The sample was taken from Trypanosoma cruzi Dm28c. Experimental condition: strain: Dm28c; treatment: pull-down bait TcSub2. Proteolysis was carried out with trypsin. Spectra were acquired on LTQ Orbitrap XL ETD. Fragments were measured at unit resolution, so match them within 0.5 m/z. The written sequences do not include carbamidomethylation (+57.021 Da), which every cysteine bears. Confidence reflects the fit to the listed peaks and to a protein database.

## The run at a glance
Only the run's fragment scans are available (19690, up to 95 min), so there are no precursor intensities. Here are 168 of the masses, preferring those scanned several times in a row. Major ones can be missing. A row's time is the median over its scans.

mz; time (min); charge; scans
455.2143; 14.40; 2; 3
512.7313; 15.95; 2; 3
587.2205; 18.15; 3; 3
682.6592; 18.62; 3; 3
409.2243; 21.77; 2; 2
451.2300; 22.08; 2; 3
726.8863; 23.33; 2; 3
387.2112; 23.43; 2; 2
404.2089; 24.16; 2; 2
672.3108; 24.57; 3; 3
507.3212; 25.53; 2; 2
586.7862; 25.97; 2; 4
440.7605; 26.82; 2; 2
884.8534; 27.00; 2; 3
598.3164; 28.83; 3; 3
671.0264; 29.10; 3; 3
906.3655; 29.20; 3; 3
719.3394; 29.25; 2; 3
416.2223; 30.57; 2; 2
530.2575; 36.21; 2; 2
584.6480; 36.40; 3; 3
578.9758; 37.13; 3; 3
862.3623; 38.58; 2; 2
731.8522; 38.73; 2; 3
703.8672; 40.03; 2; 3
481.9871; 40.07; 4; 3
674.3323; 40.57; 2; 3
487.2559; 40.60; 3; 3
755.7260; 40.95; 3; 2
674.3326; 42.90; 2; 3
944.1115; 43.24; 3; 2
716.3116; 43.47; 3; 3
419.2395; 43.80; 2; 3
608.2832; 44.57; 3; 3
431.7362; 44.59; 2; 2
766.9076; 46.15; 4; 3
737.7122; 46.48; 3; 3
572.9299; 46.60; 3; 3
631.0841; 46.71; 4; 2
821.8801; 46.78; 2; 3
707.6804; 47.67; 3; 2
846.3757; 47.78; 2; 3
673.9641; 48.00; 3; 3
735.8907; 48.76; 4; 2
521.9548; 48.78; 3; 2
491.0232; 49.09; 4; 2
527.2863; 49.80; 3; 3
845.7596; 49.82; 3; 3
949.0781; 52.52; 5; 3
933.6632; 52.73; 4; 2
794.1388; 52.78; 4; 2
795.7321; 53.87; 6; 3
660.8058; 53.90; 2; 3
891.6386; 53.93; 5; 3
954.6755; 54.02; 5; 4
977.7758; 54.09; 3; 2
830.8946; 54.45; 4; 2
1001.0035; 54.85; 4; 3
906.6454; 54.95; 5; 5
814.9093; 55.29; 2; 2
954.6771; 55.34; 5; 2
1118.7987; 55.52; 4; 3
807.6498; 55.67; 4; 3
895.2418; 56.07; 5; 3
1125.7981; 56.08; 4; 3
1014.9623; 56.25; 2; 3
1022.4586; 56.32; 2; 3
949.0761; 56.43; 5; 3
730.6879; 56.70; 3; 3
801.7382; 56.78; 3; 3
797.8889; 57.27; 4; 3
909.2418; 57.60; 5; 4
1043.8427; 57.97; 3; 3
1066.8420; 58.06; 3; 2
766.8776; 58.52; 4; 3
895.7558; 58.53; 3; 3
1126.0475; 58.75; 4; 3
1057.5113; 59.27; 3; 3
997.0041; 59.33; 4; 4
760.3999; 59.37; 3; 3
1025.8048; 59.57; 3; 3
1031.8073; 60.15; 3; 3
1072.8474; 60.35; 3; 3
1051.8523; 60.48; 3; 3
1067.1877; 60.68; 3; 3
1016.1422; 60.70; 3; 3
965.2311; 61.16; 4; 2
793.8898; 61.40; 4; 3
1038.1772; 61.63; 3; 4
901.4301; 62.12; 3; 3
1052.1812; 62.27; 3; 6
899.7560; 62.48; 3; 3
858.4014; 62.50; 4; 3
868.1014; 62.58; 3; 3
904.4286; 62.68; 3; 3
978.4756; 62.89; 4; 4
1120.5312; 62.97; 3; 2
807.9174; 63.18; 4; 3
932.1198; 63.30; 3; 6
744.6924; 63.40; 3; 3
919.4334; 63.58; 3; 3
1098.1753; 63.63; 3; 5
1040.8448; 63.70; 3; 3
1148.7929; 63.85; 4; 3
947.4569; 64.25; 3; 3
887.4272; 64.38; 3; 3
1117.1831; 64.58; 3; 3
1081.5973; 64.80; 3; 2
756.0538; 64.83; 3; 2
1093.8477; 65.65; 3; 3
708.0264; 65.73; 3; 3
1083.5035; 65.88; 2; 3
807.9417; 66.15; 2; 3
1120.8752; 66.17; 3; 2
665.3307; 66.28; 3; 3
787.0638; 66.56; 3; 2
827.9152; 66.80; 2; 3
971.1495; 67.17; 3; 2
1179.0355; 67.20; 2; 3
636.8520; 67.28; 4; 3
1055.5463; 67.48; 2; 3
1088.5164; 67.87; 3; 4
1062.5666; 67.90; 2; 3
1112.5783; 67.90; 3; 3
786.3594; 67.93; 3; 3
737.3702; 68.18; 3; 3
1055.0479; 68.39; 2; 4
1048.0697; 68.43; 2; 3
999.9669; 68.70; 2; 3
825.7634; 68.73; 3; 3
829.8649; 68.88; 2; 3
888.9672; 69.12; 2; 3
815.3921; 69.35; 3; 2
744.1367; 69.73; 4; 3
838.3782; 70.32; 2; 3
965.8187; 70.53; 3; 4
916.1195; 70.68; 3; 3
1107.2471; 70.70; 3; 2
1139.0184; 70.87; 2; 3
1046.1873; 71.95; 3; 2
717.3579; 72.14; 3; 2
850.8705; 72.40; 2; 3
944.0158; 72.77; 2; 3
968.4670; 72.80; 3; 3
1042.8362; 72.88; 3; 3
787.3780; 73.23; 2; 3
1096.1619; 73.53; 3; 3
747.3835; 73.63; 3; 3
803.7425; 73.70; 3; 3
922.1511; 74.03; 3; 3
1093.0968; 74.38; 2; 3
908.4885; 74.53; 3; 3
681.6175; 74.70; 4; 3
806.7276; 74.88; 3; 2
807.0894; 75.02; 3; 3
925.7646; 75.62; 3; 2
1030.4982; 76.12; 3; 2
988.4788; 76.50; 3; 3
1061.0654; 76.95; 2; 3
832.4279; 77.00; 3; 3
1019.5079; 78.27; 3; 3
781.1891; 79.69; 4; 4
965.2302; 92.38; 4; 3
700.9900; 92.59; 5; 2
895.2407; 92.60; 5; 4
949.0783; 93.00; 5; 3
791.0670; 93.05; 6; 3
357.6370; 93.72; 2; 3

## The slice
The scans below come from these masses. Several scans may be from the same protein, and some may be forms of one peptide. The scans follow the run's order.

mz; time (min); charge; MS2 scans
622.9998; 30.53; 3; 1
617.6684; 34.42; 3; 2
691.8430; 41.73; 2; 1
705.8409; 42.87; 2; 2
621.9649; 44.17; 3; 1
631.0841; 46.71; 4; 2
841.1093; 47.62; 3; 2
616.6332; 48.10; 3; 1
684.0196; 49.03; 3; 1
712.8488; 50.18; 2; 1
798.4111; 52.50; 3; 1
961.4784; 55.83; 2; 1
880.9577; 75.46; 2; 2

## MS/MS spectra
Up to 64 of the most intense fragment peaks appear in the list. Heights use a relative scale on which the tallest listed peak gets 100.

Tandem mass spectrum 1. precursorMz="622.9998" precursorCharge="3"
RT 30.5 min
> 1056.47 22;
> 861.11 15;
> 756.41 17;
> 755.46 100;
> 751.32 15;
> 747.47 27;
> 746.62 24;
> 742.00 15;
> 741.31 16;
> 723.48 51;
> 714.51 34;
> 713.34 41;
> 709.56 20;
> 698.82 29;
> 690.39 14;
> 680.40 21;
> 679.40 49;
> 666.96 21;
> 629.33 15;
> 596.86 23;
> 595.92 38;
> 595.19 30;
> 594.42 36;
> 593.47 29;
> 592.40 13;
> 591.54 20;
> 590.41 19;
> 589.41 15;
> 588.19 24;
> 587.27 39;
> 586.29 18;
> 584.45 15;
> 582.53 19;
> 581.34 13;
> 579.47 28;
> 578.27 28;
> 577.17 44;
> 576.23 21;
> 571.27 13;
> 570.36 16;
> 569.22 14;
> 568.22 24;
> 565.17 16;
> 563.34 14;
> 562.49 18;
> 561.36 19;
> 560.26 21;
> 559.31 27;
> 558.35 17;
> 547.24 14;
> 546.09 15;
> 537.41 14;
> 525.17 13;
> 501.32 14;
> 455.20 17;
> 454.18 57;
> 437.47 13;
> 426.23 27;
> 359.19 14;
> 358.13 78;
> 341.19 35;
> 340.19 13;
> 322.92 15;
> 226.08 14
Explained peaks: y(3) 358.13, y(6) 629.33, b(3) 341.19, b(4) 454.18, b(6) 679.40, b(14)(2+) 755.46, b(16)(2+) 861.11, a(2) 226.08, y(3)-H2O or b(6)(2+) 340.19, b(10)-H2O(2+) or y(10)-H2O(2+) 537.41, y(10)(2+) or b(10)(2+) 546.09, y(3) 13C 359.19, b(4) 13C 455.20, b(6) 13C 680.40
Best hit: RPSIPKPSNNM[Oxidation]SAIPNK, probability 0.99

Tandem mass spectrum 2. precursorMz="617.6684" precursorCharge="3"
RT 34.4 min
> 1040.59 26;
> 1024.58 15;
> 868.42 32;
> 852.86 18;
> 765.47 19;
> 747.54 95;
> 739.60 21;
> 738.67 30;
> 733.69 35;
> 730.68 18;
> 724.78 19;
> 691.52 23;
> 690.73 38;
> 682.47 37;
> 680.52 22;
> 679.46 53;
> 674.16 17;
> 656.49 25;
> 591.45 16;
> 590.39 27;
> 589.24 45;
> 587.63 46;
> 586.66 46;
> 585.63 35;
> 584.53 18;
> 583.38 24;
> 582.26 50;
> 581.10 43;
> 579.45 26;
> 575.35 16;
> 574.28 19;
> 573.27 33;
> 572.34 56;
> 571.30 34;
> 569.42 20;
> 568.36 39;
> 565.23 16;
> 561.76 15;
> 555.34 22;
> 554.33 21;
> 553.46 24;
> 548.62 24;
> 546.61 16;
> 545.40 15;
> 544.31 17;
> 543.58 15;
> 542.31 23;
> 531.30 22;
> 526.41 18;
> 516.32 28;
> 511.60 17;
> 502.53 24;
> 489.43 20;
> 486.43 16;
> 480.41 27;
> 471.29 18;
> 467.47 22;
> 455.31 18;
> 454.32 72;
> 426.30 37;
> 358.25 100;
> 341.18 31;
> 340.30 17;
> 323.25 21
Relative to scan 1, this peptide measures about 15.99 Da lighter. Recurring here: that scan's b(3), b(4), b(6) and y(3). Moved by the same mass, divided by the ion's charge: scan 1's b(14)(2+) to 747.54, b(16)(2+) to 852.86.
Explained peaks: y(3) 358.25, y(4) 471.29, y(5) 542.31, y(11)(2+) 586.66, b(3) 341.18, b(4) 454.32, b(6) 679.46, b(9)(2+) 489.43, b(10)(2+) 546.61, b(14)(2+) 747.54, b(16)(2+) 852.86, b(3)-H2O 323.25, b(6)(2+) or y(3)-H2O 340.30, b(4) 13C 455.31, b(6) 13C 680.52
Best hit: RPSIPKPSNNMSAIPNK, probability 0.99

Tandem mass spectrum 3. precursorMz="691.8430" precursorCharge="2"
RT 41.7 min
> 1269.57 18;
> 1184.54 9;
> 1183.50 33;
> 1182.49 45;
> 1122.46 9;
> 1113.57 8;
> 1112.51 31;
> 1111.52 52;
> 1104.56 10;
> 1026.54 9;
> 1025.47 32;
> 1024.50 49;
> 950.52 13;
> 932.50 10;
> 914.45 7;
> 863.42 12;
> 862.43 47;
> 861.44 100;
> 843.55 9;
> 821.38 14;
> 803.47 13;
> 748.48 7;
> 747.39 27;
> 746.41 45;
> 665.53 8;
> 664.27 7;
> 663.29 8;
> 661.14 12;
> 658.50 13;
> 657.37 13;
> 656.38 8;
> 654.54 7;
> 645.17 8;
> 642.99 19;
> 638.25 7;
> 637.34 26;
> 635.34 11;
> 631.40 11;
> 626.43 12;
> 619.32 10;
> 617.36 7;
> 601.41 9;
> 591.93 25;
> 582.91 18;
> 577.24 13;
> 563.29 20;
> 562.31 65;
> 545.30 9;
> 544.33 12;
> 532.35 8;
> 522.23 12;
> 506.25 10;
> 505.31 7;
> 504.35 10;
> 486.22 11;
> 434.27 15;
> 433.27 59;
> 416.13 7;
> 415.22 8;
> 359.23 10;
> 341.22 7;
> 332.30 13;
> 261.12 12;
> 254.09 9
Explained peaks: y(2) 261.12, y(3) 332.30, y(4) 433.27, y(5) 562.31, y(7) 746.41, y(8) 861.44, y(9) 1024.50, y(10) 1111.52, y(11) 1182.49, y(11)(2+) 591.93, y(12) 1269.57, y(12)(2+) 635.34, b(4) 359.23, b(5) 522.23, b(6) 637.34, b(8) 821.38, b(9) 950.52, b(11) 1122.46, y(4)-H2O 415.22, y(5)-H2O 544.33, y(6)-H2O 657.37, b(3)-H2O 254.09, b(4)-H2O 341.22, b(5)-H2O 504.35, b(6)-H2O 619.32, b(8)-H2O 803.47, b(9)-H2O 932.50, b(11)-H2O 1104.56, y(4) 13C 434.27, y(5) 13C 563.29, b(6) 13C 638.25, y(7) 13C 747.39, y(8) 13C 862.43, y(9) 13C 1025.47, y(10) 13C 1112.51, y(11) 13C 1183.50
Best hit: LSASYDALETANK, probability 0.99

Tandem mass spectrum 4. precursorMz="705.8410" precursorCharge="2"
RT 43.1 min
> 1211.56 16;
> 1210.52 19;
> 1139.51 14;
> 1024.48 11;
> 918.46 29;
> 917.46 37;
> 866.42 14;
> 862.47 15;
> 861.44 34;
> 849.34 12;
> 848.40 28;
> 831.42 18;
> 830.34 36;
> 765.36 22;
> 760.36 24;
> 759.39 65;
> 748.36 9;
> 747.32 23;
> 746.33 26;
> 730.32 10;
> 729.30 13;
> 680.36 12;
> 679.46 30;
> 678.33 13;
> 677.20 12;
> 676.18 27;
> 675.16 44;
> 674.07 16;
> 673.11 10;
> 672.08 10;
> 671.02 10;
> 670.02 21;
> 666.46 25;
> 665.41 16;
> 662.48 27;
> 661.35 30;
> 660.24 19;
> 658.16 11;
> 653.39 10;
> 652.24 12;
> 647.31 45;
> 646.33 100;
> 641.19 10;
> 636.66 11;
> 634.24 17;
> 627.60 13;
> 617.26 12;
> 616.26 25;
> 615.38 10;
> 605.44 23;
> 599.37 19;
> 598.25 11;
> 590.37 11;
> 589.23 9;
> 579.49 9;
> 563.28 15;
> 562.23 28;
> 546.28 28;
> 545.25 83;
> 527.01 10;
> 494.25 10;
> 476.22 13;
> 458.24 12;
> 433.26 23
Relative to scan 3, this peptide measures about 28.00 Da heavier. Shared peaks include that scan's y(4), y(5), y(7), y(8) and y(9). Moved by the same mass: that scan's b(6) to 665.41, y(10) to 1139.51, y(11) to 1210.52.
Explained peaks: y(4) 433.26, y(5) 562.23, y(6) 675.16, y(7) 746.33, y(8) 861.44, y(9) 1024.48, y(10) 1139.51, y(11) 1210.52, b(6) 665.41, y(5)-NH3 545.25, y(5)-NH3 13C 546.28, y(8) 13C 862.47, y(11) 13C 1211.56
Best hit: LSAS[Formyl]YDALETANK, probability 0.85

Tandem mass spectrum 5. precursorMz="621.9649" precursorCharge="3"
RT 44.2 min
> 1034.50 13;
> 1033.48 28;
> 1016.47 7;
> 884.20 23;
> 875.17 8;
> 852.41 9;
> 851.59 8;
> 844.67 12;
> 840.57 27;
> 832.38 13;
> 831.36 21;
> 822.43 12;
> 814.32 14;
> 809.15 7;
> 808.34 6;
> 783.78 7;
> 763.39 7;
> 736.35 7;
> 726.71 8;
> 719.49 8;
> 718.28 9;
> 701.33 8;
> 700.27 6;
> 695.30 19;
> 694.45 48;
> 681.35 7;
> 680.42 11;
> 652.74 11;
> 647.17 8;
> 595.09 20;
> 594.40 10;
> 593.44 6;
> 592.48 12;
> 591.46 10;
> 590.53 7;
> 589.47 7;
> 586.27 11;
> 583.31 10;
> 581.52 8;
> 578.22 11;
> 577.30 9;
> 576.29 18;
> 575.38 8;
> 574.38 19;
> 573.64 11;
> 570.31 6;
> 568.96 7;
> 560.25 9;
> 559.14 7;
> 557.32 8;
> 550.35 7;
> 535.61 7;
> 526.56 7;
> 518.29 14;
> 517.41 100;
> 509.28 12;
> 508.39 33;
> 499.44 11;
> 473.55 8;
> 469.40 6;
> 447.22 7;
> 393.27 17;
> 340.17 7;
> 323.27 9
Explained peaks: y(3) 393.27, y(4) 508.39, y(5) 694.45, y(6) 822.43, y(8) 1033.48, y(8)(2+) 517.41, y(11)(2+) 652.74, y(14)(2+) 840.57, y(15)(2+) 884.20, b(5) 560.25, b(6) 647.17, b(7) 718.28, b(8) 831.36, b(11)(2+) 586.27, b(13)(2+) 736.35, b(7)-H2O 700.27, y(4) 13C 509.28, y(5) 13C 695.30, b(8) 13C 832.38, y(8) 13C 1034.50
Best hit: PSNNM[Oxidation]SAIPNKWDAFR, probability 0.99

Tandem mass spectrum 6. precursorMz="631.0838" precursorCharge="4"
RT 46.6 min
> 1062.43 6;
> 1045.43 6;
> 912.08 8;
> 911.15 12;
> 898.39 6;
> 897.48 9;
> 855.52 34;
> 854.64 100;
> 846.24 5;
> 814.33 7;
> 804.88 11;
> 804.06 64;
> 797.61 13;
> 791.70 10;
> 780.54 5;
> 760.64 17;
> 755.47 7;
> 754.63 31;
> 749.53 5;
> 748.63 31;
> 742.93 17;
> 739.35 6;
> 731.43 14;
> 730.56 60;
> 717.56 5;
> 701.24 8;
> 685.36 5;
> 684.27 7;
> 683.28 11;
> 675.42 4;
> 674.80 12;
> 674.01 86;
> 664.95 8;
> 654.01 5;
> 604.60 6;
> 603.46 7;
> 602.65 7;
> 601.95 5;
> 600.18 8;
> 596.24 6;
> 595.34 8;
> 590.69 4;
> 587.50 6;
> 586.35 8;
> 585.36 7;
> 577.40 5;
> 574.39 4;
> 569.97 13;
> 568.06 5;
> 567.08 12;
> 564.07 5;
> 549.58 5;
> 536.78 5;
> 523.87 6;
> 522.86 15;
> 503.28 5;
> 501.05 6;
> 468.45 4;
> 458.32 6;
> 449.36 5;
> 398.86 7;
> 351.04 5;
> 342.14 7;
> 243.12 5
Explained peaks: y(10)(2+) 567.08, y(12)(2+) 674.01, y(13)(2+) 730.56, y(14)(2+) 804.06, y(15)(2+) 854.64, y(15)(3+) 569.97, y(16)(2+) 911.15, y(20)(3+) 760.64, b(2) 243.12, b(5) 600.18, b(6) 701.24, b(7) 814.33, b(9) 1062.43, b(6)-H2O 683.28, b(8)-H2O 897.48
Best hit: IEENNTLTFIVDSNANKTEIKK, probability 0.90

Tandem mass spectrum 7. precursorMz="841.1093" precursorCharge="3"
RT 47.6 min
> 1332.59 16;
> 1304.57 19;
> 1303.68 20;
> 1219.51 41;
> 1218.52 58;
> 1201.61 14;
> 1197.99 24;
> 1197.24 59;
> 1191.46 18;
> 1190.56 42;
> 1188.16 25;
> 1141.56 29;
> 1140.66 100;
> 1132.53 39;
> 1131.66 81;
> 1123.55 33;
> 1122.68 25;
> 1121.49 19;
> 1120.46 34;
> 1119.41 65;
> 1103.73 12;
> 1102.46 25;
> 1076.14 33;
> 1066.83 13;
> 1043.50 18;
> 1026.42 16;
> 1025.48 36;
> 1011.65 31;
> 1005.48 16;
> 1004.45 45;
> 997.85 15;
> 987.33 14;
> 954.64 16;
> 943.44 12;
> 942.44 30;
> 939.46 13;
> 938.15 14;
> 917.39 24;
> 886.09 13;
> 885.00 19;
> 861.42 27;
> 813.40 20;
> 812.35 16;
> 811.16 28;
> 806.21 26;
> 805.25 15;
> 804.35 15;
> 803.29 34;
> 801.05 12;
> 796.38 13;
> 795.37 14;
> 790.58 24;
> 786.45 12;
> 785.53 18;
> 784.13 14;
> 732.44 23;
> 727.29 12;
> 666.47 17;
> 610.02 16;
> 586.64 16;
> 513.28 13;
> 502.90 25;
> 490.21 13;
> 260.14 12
Explained peaks: y(2) 260.14, y(4) 490.21, y(6) 732.44, y(7) 803.29, y(8) 917.39, y(9) 1004.45, y(9)(2+) 502.90, y(10) 1119.41, y(11) 1218.52, y(11)(2+) 610.02, y(12)(2+) 666.47, y(14)(2+) 790.58, y(17)(2+) 954.64, y(18)(2+) 1011.65, y(19)(2+) 1076.14, y(20)(2+) 1140.66, y(21)(2+) 1197.24, b(8) 942.44, b(9) 1043.50, b(10) 1190.56, b(11) 1303.68, b(20)(2+) 1131.66, y(10)-NH3 1102.46, b(9)-H2O 1025.48, b(20)-H2O(2+) 1122.68, b(21)(2+) or y(21)-H2O(2+) 1188.16, y(7) 13C 804.35, b(8) 13C 943.44, y(9) 13C 1005.48, y(10) 13C 1120.46, b(10) 13C 1191.46, y(11) 13C 1219.51, b(11) 13C 1304.57
Best hit: KIEENNTLTFIVDSNANKTEIK, probability 0.99

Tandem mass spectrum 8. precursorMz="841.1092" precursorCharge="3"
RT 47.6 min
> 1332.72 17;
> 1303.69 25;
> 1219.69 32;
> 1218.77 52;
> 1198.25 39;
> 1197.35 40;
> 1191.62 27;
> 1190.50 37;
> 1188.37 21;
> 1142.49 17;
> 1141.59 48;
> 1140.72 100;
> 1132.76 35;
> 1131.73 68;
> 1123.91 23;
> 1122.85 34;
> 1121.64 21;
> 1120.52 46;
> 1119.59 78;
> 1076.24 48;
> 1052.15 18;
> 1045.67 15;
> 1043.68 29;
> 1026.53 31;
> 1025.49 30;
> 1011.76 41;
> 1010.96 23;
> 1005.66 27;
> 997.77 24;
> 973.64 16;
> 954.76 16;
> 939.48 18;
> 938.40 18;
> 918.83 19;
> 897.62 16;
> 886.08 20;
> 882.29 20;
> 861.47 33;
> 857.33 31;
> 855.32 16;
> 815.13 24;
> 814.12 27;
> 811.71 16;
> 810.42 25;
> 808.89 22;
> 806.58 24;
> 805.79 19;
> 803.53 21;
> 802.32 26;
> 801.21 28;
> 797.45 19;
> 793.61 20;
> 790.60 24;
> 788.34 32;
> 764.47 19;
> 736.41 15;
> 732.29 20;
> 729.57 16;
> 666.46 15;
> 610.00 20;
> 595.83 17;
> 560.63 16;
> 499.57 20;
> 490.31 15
The same precursor as scan 7 and at about the same time. Shared peaks include that scan's y(11)(2+), y(12)(2+), y(14)(2+), y(17)(2+), y(18)(2+), y(19)(2+), y(20)(2+) and y(21)(2+).
Explained peaks: y(4) 490.31, y(6) 732.29, y(10) 1119.59, y(10)(2+) 560.63, y(11) 1218.77, y(11)(2+) 610.00, y(12)(2+) 666.46, y(14)(2+) 790.60, y(16)(2+) 897.62, y(17)(2+) 954.76, y(18)(2+) 1011.76, y(19)(2+) 1076.24, y(20)(2+) 1140.72, y(21)(2+) 1197.35, b(9) 1043.68, b(10) 1190.50, b(10)(2+) 595.83, b(11) 1303.69, b(20)(2+) 1131.73, b(9)-H2O 1025.49, b(20)-H2O(2+) 1122.85, b(21)(2+) or y(21)-H2O(2+) 1188.37, y(10) 13C 1120.52, b(10) 13C 1191.62, y(11) 13C 1219.69
Best hit: KIEENNTLTFIVDSNANKTEIK, probability 0.99

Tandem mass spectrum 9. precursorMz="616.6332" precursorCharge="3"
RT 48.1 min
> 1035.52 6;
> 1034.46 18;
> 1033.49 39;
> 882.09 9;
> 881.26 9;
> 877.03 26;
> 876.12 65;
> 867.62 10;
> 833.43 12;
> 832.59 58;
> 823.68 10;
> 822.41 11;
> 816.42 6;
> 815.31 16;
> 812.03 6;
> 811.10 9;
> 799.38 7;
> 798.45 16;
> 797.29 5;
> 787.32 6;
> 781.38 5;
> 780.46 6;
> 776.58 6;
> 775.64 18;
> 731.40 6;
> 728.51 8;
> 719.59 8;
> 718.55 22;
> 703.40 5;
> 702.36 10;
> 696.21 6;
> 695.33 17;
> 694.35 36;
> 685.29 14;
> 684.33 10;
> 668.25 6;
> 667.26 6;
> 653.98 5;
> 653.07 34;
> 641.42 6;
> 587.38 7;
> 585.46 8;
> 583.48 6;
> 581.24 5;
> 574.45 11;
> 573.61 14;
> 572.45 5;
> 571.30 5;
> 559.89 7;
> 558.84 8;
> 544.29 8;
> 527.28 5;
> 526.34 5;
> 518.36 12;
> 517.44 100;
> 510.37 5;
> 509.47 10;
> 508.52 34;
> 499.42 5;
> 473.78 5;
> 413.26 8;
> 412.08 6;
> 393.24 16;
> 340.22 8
Compared with scan 5, this peptide measures about 16.00 Da lighter. Shared peaks include scan 5's y(3), y(5), y(6), y(8), y(8)(2+) and y(11)(2+). Shifted by that mass, divided by the ion's charge: that scan's b(5) to 544.29, b(7) to 702.36, b(8) to 815.31, b(13)(2+) to 728.51, y(14)(2+) to 832.59.
Explained peaks: y(3) 393.24, y(5) 694.35, y(6) 822.41, y(8) 1033.49, y(8)(2+) 517.44, y(11)(2+) 653.07, y(12)(2+) 718.55, y(13)(2+) 775.64, y(14)(2+) 832.59, y(15)(2+) 876.12, b(4) 413.26, b(5) 544.29, b(7) 702.36, b(8) 815.31, b(13)(2+) 728.51, b(5)-NH3 527.28, b(7)-H2O 684.33, b(7)-NH3 685.29, y(5) 13C 695.33, b(7) 13C 703.40, b(8) 13C 816.42, y(8) 13C 1034.46
Best hit: PSNNMSAIPNKWDAFR, probability 0.99

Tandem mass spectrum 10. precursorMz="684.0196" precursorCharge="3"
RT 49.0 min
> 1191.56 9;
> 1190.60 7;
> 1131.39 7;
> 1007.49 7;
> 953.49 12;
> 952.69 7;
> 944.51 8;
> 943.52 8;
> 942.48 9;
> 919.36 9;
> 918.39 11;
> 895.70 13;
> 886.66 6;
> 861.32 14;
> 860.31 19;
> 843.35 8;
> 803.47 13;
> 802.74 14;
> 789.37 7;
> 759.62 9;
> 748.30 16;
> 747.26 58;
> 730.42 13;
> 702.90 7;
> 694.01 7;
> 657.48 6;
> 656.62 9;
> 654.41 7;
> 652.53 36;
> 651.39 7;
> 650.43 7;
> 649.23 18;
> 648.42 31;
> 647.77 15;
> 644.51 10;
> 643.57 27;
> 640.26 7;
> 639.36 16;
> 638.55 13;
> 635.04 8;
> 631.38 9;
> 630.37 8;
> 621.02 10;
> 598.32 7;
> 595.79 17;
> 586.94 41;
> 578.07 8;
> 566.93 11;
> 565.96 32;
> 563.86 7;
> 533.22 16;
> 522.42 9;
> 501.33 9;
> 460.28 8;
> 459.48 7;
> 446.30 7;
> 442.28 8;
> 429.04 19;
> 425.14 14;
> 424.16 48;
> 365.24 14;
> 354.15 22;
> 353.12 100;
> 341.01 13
Relative to scan 8, the neutral mass is about 471.27 Da lighter. Recurring here: that scan's b(10) and b(10)(2+). Moved by the same mass, divided by the ion's charge: that scan's b(20)(2+) to 895.70 (b(16)(2+) here), y(10) to 648.42 (y(6) here), y(11) to 747.26 (y(7) here).
Explained peaks: y(4) 446.30, y(5) 533.22, y(6) 648.42, y(7) 747.26, y(8) 860.31, y(9) 1007.49, b(8) 942.48, b(9)(2+) 522.42, b(10) 1190.60, b(10)(2+) 595.79, b(11)(2+) 652.53, b(13)(2+) 759.62, b(14)(2+) 802.74, b(16)(2+) 895.70, y(8)-NH3 843.35, b(3)-H2O 353.12, b(10)-H2O(2+) 586.94, y(7) 13C 748.30
Best hit: KIEENNTLTFIVDSNANK, probability 0.99

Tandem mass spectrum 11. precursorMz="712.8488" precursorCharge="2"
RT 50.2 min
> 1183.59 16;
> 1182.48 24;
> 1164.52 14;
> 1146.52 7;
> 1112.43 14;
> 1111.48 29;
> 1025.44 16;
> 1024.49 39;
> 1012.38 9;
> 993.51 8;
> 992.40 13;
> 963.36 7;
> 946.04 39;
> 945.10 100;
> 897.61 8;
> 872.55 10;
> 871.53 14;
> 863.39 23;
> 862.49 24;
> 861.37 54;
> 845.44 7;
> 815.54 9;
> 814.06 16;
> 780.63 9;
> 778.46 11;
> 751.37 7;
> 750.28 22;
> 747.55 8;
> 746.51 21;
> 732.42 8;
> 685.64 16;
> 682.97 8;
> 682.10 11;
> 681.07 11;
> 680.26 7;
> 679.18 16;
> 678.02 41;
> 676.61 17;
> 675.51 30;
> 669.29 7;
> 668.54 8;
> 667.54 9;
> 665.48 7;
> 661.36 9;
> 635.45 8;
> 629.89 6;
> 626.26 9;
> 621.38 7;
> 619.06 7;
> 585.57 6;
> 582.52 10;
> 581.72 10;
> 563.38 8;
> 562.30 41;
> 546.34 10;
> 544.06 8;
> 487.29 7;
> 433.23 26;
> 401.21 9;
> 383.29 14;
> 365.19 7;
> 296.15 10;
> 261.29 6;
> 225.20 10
Against scan 3, the neutral mass is about 42.01 Da heavier. Shared peaks include that scan's y(4), y(5), y(7), y(8), y(9), y(10), y(11) and y(12)(2+). Moved by the same mass: scan 3's b(4) to 401.21, b(9) to 992.40, b(11) to 1164.52.
Explained peaks: y(2) 261.29, y(4) 433.23, y(5) 562.30, y(7) 746.51, y(8) 861.37, y(9) 1024.49, y(10) 1111.48, y(11) 1182.48, y(12)(2+) 635.45, b(4) 401.21, b(7) 750.28, b(9) 992.40, b(11) 1164.52, b(2)-H2O 225.20, b(3)-H2O 296.15, b(7)-H2O 732.42, b(8)-H2O 845.44, b(11)-H2O 1146.52, y(5) 13C 563.38, y(7) 13C 747.55, b(7) 13C 751.37, y(8) 13C 862.49, b(9) 13C 993.51, y(9) 13C 1025.44, y(10) 13C 1112.43, y(11) 13C 1183.59
Best hit: [Acetyl]-LSASYDALETANK, probability 0.80

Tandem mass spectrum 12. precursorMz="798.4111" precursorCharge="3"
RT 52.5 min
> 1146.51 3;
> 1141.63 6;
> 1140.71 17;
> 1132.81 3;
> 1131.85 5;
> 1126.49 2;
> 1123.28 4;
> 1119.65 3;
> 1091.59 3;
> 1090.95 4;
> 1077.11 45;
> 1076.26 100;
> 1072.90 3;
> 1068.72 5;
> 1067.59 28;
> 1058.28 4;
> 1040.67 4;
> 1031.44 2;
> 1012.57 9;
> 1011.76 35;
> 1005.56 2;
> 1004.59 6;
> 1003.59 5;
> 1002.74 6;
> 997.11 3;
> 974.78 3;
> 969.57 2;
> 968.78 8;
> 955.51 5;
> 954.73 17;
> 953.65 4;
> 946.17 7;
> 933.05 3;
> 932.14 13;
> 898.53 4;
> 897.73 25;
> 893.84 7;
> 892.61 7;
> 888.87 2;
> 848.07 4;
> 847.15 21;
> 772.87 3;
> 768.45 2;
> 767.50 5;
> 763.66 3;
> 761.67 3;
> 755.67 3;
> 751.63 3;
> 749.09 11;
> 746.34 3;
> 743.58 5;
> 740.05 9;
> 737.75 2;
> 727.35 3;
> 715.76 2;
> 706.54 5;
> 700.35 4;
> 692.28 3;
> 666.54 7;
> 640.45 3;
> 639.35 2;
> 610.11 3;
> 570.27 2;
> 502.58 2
Compared with scan 8, this peptide measures about 128.09 Da lighter. Shared peaks include scan 8's y(10), y(16)(2+), y(17)(2+), y(18)(2+), y(19)(2+) and y(20)(2+).
Explained peaks: y(9) 1004.59, y(10) 1119.65, y(13)(2+) 740.05, y(15)(2+) 847.15, y(16)(2+) 897.73, y(17)(2+) 954.73, y(18)(2+) 1011.76, y(19)(2+) 1076.26, y(20)(2+) 1140.71, y(9) 13C 1005.56
Best hit: IEENNTLTFIVDSNANKTEIK, probability 0.99

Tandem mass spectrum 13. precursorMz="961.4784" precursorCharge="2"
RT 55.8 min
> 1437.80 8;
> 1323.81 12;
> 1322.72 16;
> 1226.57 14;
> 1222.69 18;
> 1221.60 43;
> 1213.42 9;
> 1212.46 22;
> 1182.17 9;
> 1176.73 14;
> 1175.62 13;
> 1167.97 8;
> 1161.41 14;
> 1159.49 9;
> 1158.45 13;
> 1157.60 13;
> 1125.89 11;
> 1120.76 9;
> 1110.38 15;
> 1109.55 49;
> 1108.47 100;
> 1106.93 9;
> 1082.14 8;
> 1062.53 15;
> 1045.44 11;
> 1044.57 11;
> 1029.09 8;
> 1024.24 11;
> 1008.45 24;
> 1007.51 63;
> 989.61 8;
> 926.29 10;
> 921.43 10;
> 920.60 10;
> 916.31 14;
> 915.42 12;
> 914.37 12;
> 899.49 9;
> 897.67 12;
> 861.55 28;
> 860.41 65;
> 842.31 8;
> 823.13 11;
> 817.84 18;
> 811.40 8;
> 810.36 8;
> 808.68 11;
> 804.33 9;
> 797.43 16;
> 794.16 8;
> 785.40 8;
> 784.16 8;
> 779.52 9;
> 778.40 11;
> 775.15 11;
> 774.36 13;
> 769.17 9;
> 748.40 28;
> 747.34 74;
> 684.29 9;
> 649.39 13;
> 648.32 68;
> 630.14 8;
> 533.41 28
Relative to scan 10, this peptide measures about 128.09 Da lighter. Shared peaks include scan 10's y(5), y(6), y(7), y(8) and y(9). Moved by the same mass: that scan's b(10) to 1062.53 (b(9) here).
Explained peaks: y(5) 533.41, y(6) 648.32, y(7) 747.34, y(8) 860.41, y(9) 1007.51, y(10) 1108.47, y(11) 1221.60, y(12) 1322.72, b(9) 1062.53, b(10) 1175.62, y(6)-H2O 630.14, y(9)-H2O 989.61, b(6)-NH3 684.29, b(7)-NH3 797.43, b(9)-H2O 1044.57, b(10)-H2O 1157.60, y(6) 13C 649.39, y(7) 13C 748.40, y(8) 13C 861.55, y(9) 13C 1008.45, y(10) 13C 1109.55, y(11) 13C 1222.69, y(12) 13C 1323.81
Best hit: IEENNTLTFIVDSNANK, probability 0.99

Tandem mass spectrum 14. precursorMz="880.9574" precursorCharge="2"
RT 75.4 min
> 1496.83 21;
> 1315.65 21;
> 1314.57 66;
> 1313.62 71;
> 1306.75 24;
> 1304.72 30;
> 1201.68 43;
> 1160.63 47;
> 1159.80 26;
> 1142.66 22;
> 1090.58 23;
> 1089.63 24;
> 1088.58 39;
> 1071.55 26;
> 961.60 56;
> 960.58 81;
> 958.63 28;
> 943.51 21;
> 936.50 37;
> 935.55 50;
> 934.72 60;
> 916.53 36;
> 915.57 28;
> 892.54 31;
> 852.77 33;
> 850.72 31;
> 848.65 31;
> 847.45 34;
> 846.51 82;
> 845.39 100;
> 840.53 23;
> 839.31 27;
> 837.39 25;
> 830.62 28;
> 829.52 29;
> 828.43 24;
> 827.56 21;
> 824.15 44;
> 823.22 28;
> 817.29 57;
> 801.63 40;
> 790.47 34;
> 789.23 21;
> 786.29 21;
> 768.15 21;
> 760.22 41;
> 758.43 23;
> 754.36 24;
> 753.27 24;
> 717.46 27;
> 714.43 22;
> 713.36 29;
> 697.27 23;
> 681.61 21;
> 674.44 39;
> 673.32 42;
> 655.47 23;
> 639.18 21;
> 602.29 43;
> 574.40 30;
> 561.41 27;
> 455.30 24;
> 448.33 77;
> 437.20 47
Explained peaks: y(4) 448.33, y(5) 561.41, y(8) 846.51, y(9) 960.58, y(10) 1088.58, y(12) 1306.75, b(4) 455.30, b(5) 602.29, b(6) 673.32, b(8) 915.57, b(12) 1313.62, y(8)-NH3 829.52, y(9)-NH3 943.51, y(10)-NH3 1071.55, y(11)-NH3 1142.66, b(4)-H2O 437.20, b(14)-NH3 1496.83, y(8) 13C 847.45, y(9) 13C 961.60, y(10) 13C 1089.63, b(12) 13C 1314.57
Best hit: [Gln->pyro-Glu]-QLTEFAQNGDLLSLTK, probability 0.99

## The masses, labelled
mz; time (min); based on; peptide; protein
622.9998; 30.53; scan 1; RPSIPKPSNNM[Oxidation]SAIPNK; Putative 60S ribosomal protein L23a (A0A2V2VER9)
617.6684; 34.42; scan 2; RPSIPKPSNNMSAIPNK; Putative 60S ribosomal protein L23a (A0A2V2VER9)
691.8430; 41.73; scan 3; LSASYDALETANK; Putative 60S ribosomal protein L23a (A0A2V2VER9)
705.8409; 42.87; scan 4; LSAS[Formyl]YDALETANK; Putative 60S ribosomal protein L23a (A0A2V2VER9)
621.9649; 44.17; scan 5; PSNNM[Oxidation]SAIPNKWDAFR; Putative 60S ribosomal protein L23a (A0A2V2VER9)
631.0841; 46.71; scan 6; IEENNTLTFIVDSNANKTEIKK; Putative 60S ribosomal protein L23a (A0A2V2VER9)
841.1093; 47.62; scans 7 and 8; KIEENNTLTFIVDSNANKTEIK; Putative 60S ribosomal protein L23a (A0A2V2VER9)
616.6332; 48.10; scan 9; PSNNMSAIPNKWDAFR; Putative 60S ribosomal protein L23a (A0A2V2VER9)
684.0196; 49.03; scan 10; KIEENNTLTFIVDSNANK; Putative 60S ribosomal protein L23a (A0A2V2VER9)
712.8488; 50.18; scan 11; [Acetyl]-LSASYDALETANK (uncertain); Putative 60S ribosomal protein L23a (A0A2V2VER9), if the peptide is right
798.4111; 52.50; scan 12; IEENNTLTFIVDSNANKTEIK; Putative 60S ribosomal protein L23a (A0A2V2VER9)
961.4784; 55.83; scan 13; IEENNTLTFIVDSNANK; Putative 60S ribosomal protein L23a (A0A2V2VER9)
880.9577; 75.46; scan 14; [Gln->pyro-Glu]-QLTEFAQNGDLLSLTK; Outer dynein arm docking complex protein (V5BMI0)

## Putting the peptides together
- Scans 1, 2, 3, 4, 5, 6, 7, 8, 9, 10, 12 and 13: 8 peptides of Putative 60S ribosomal protein L23a (C4B63_30g190, A0A2V2VER9). These scans cover residues 98-119, 133-155 and 184-196 of its 200 residues. Scan 11 may belong here too.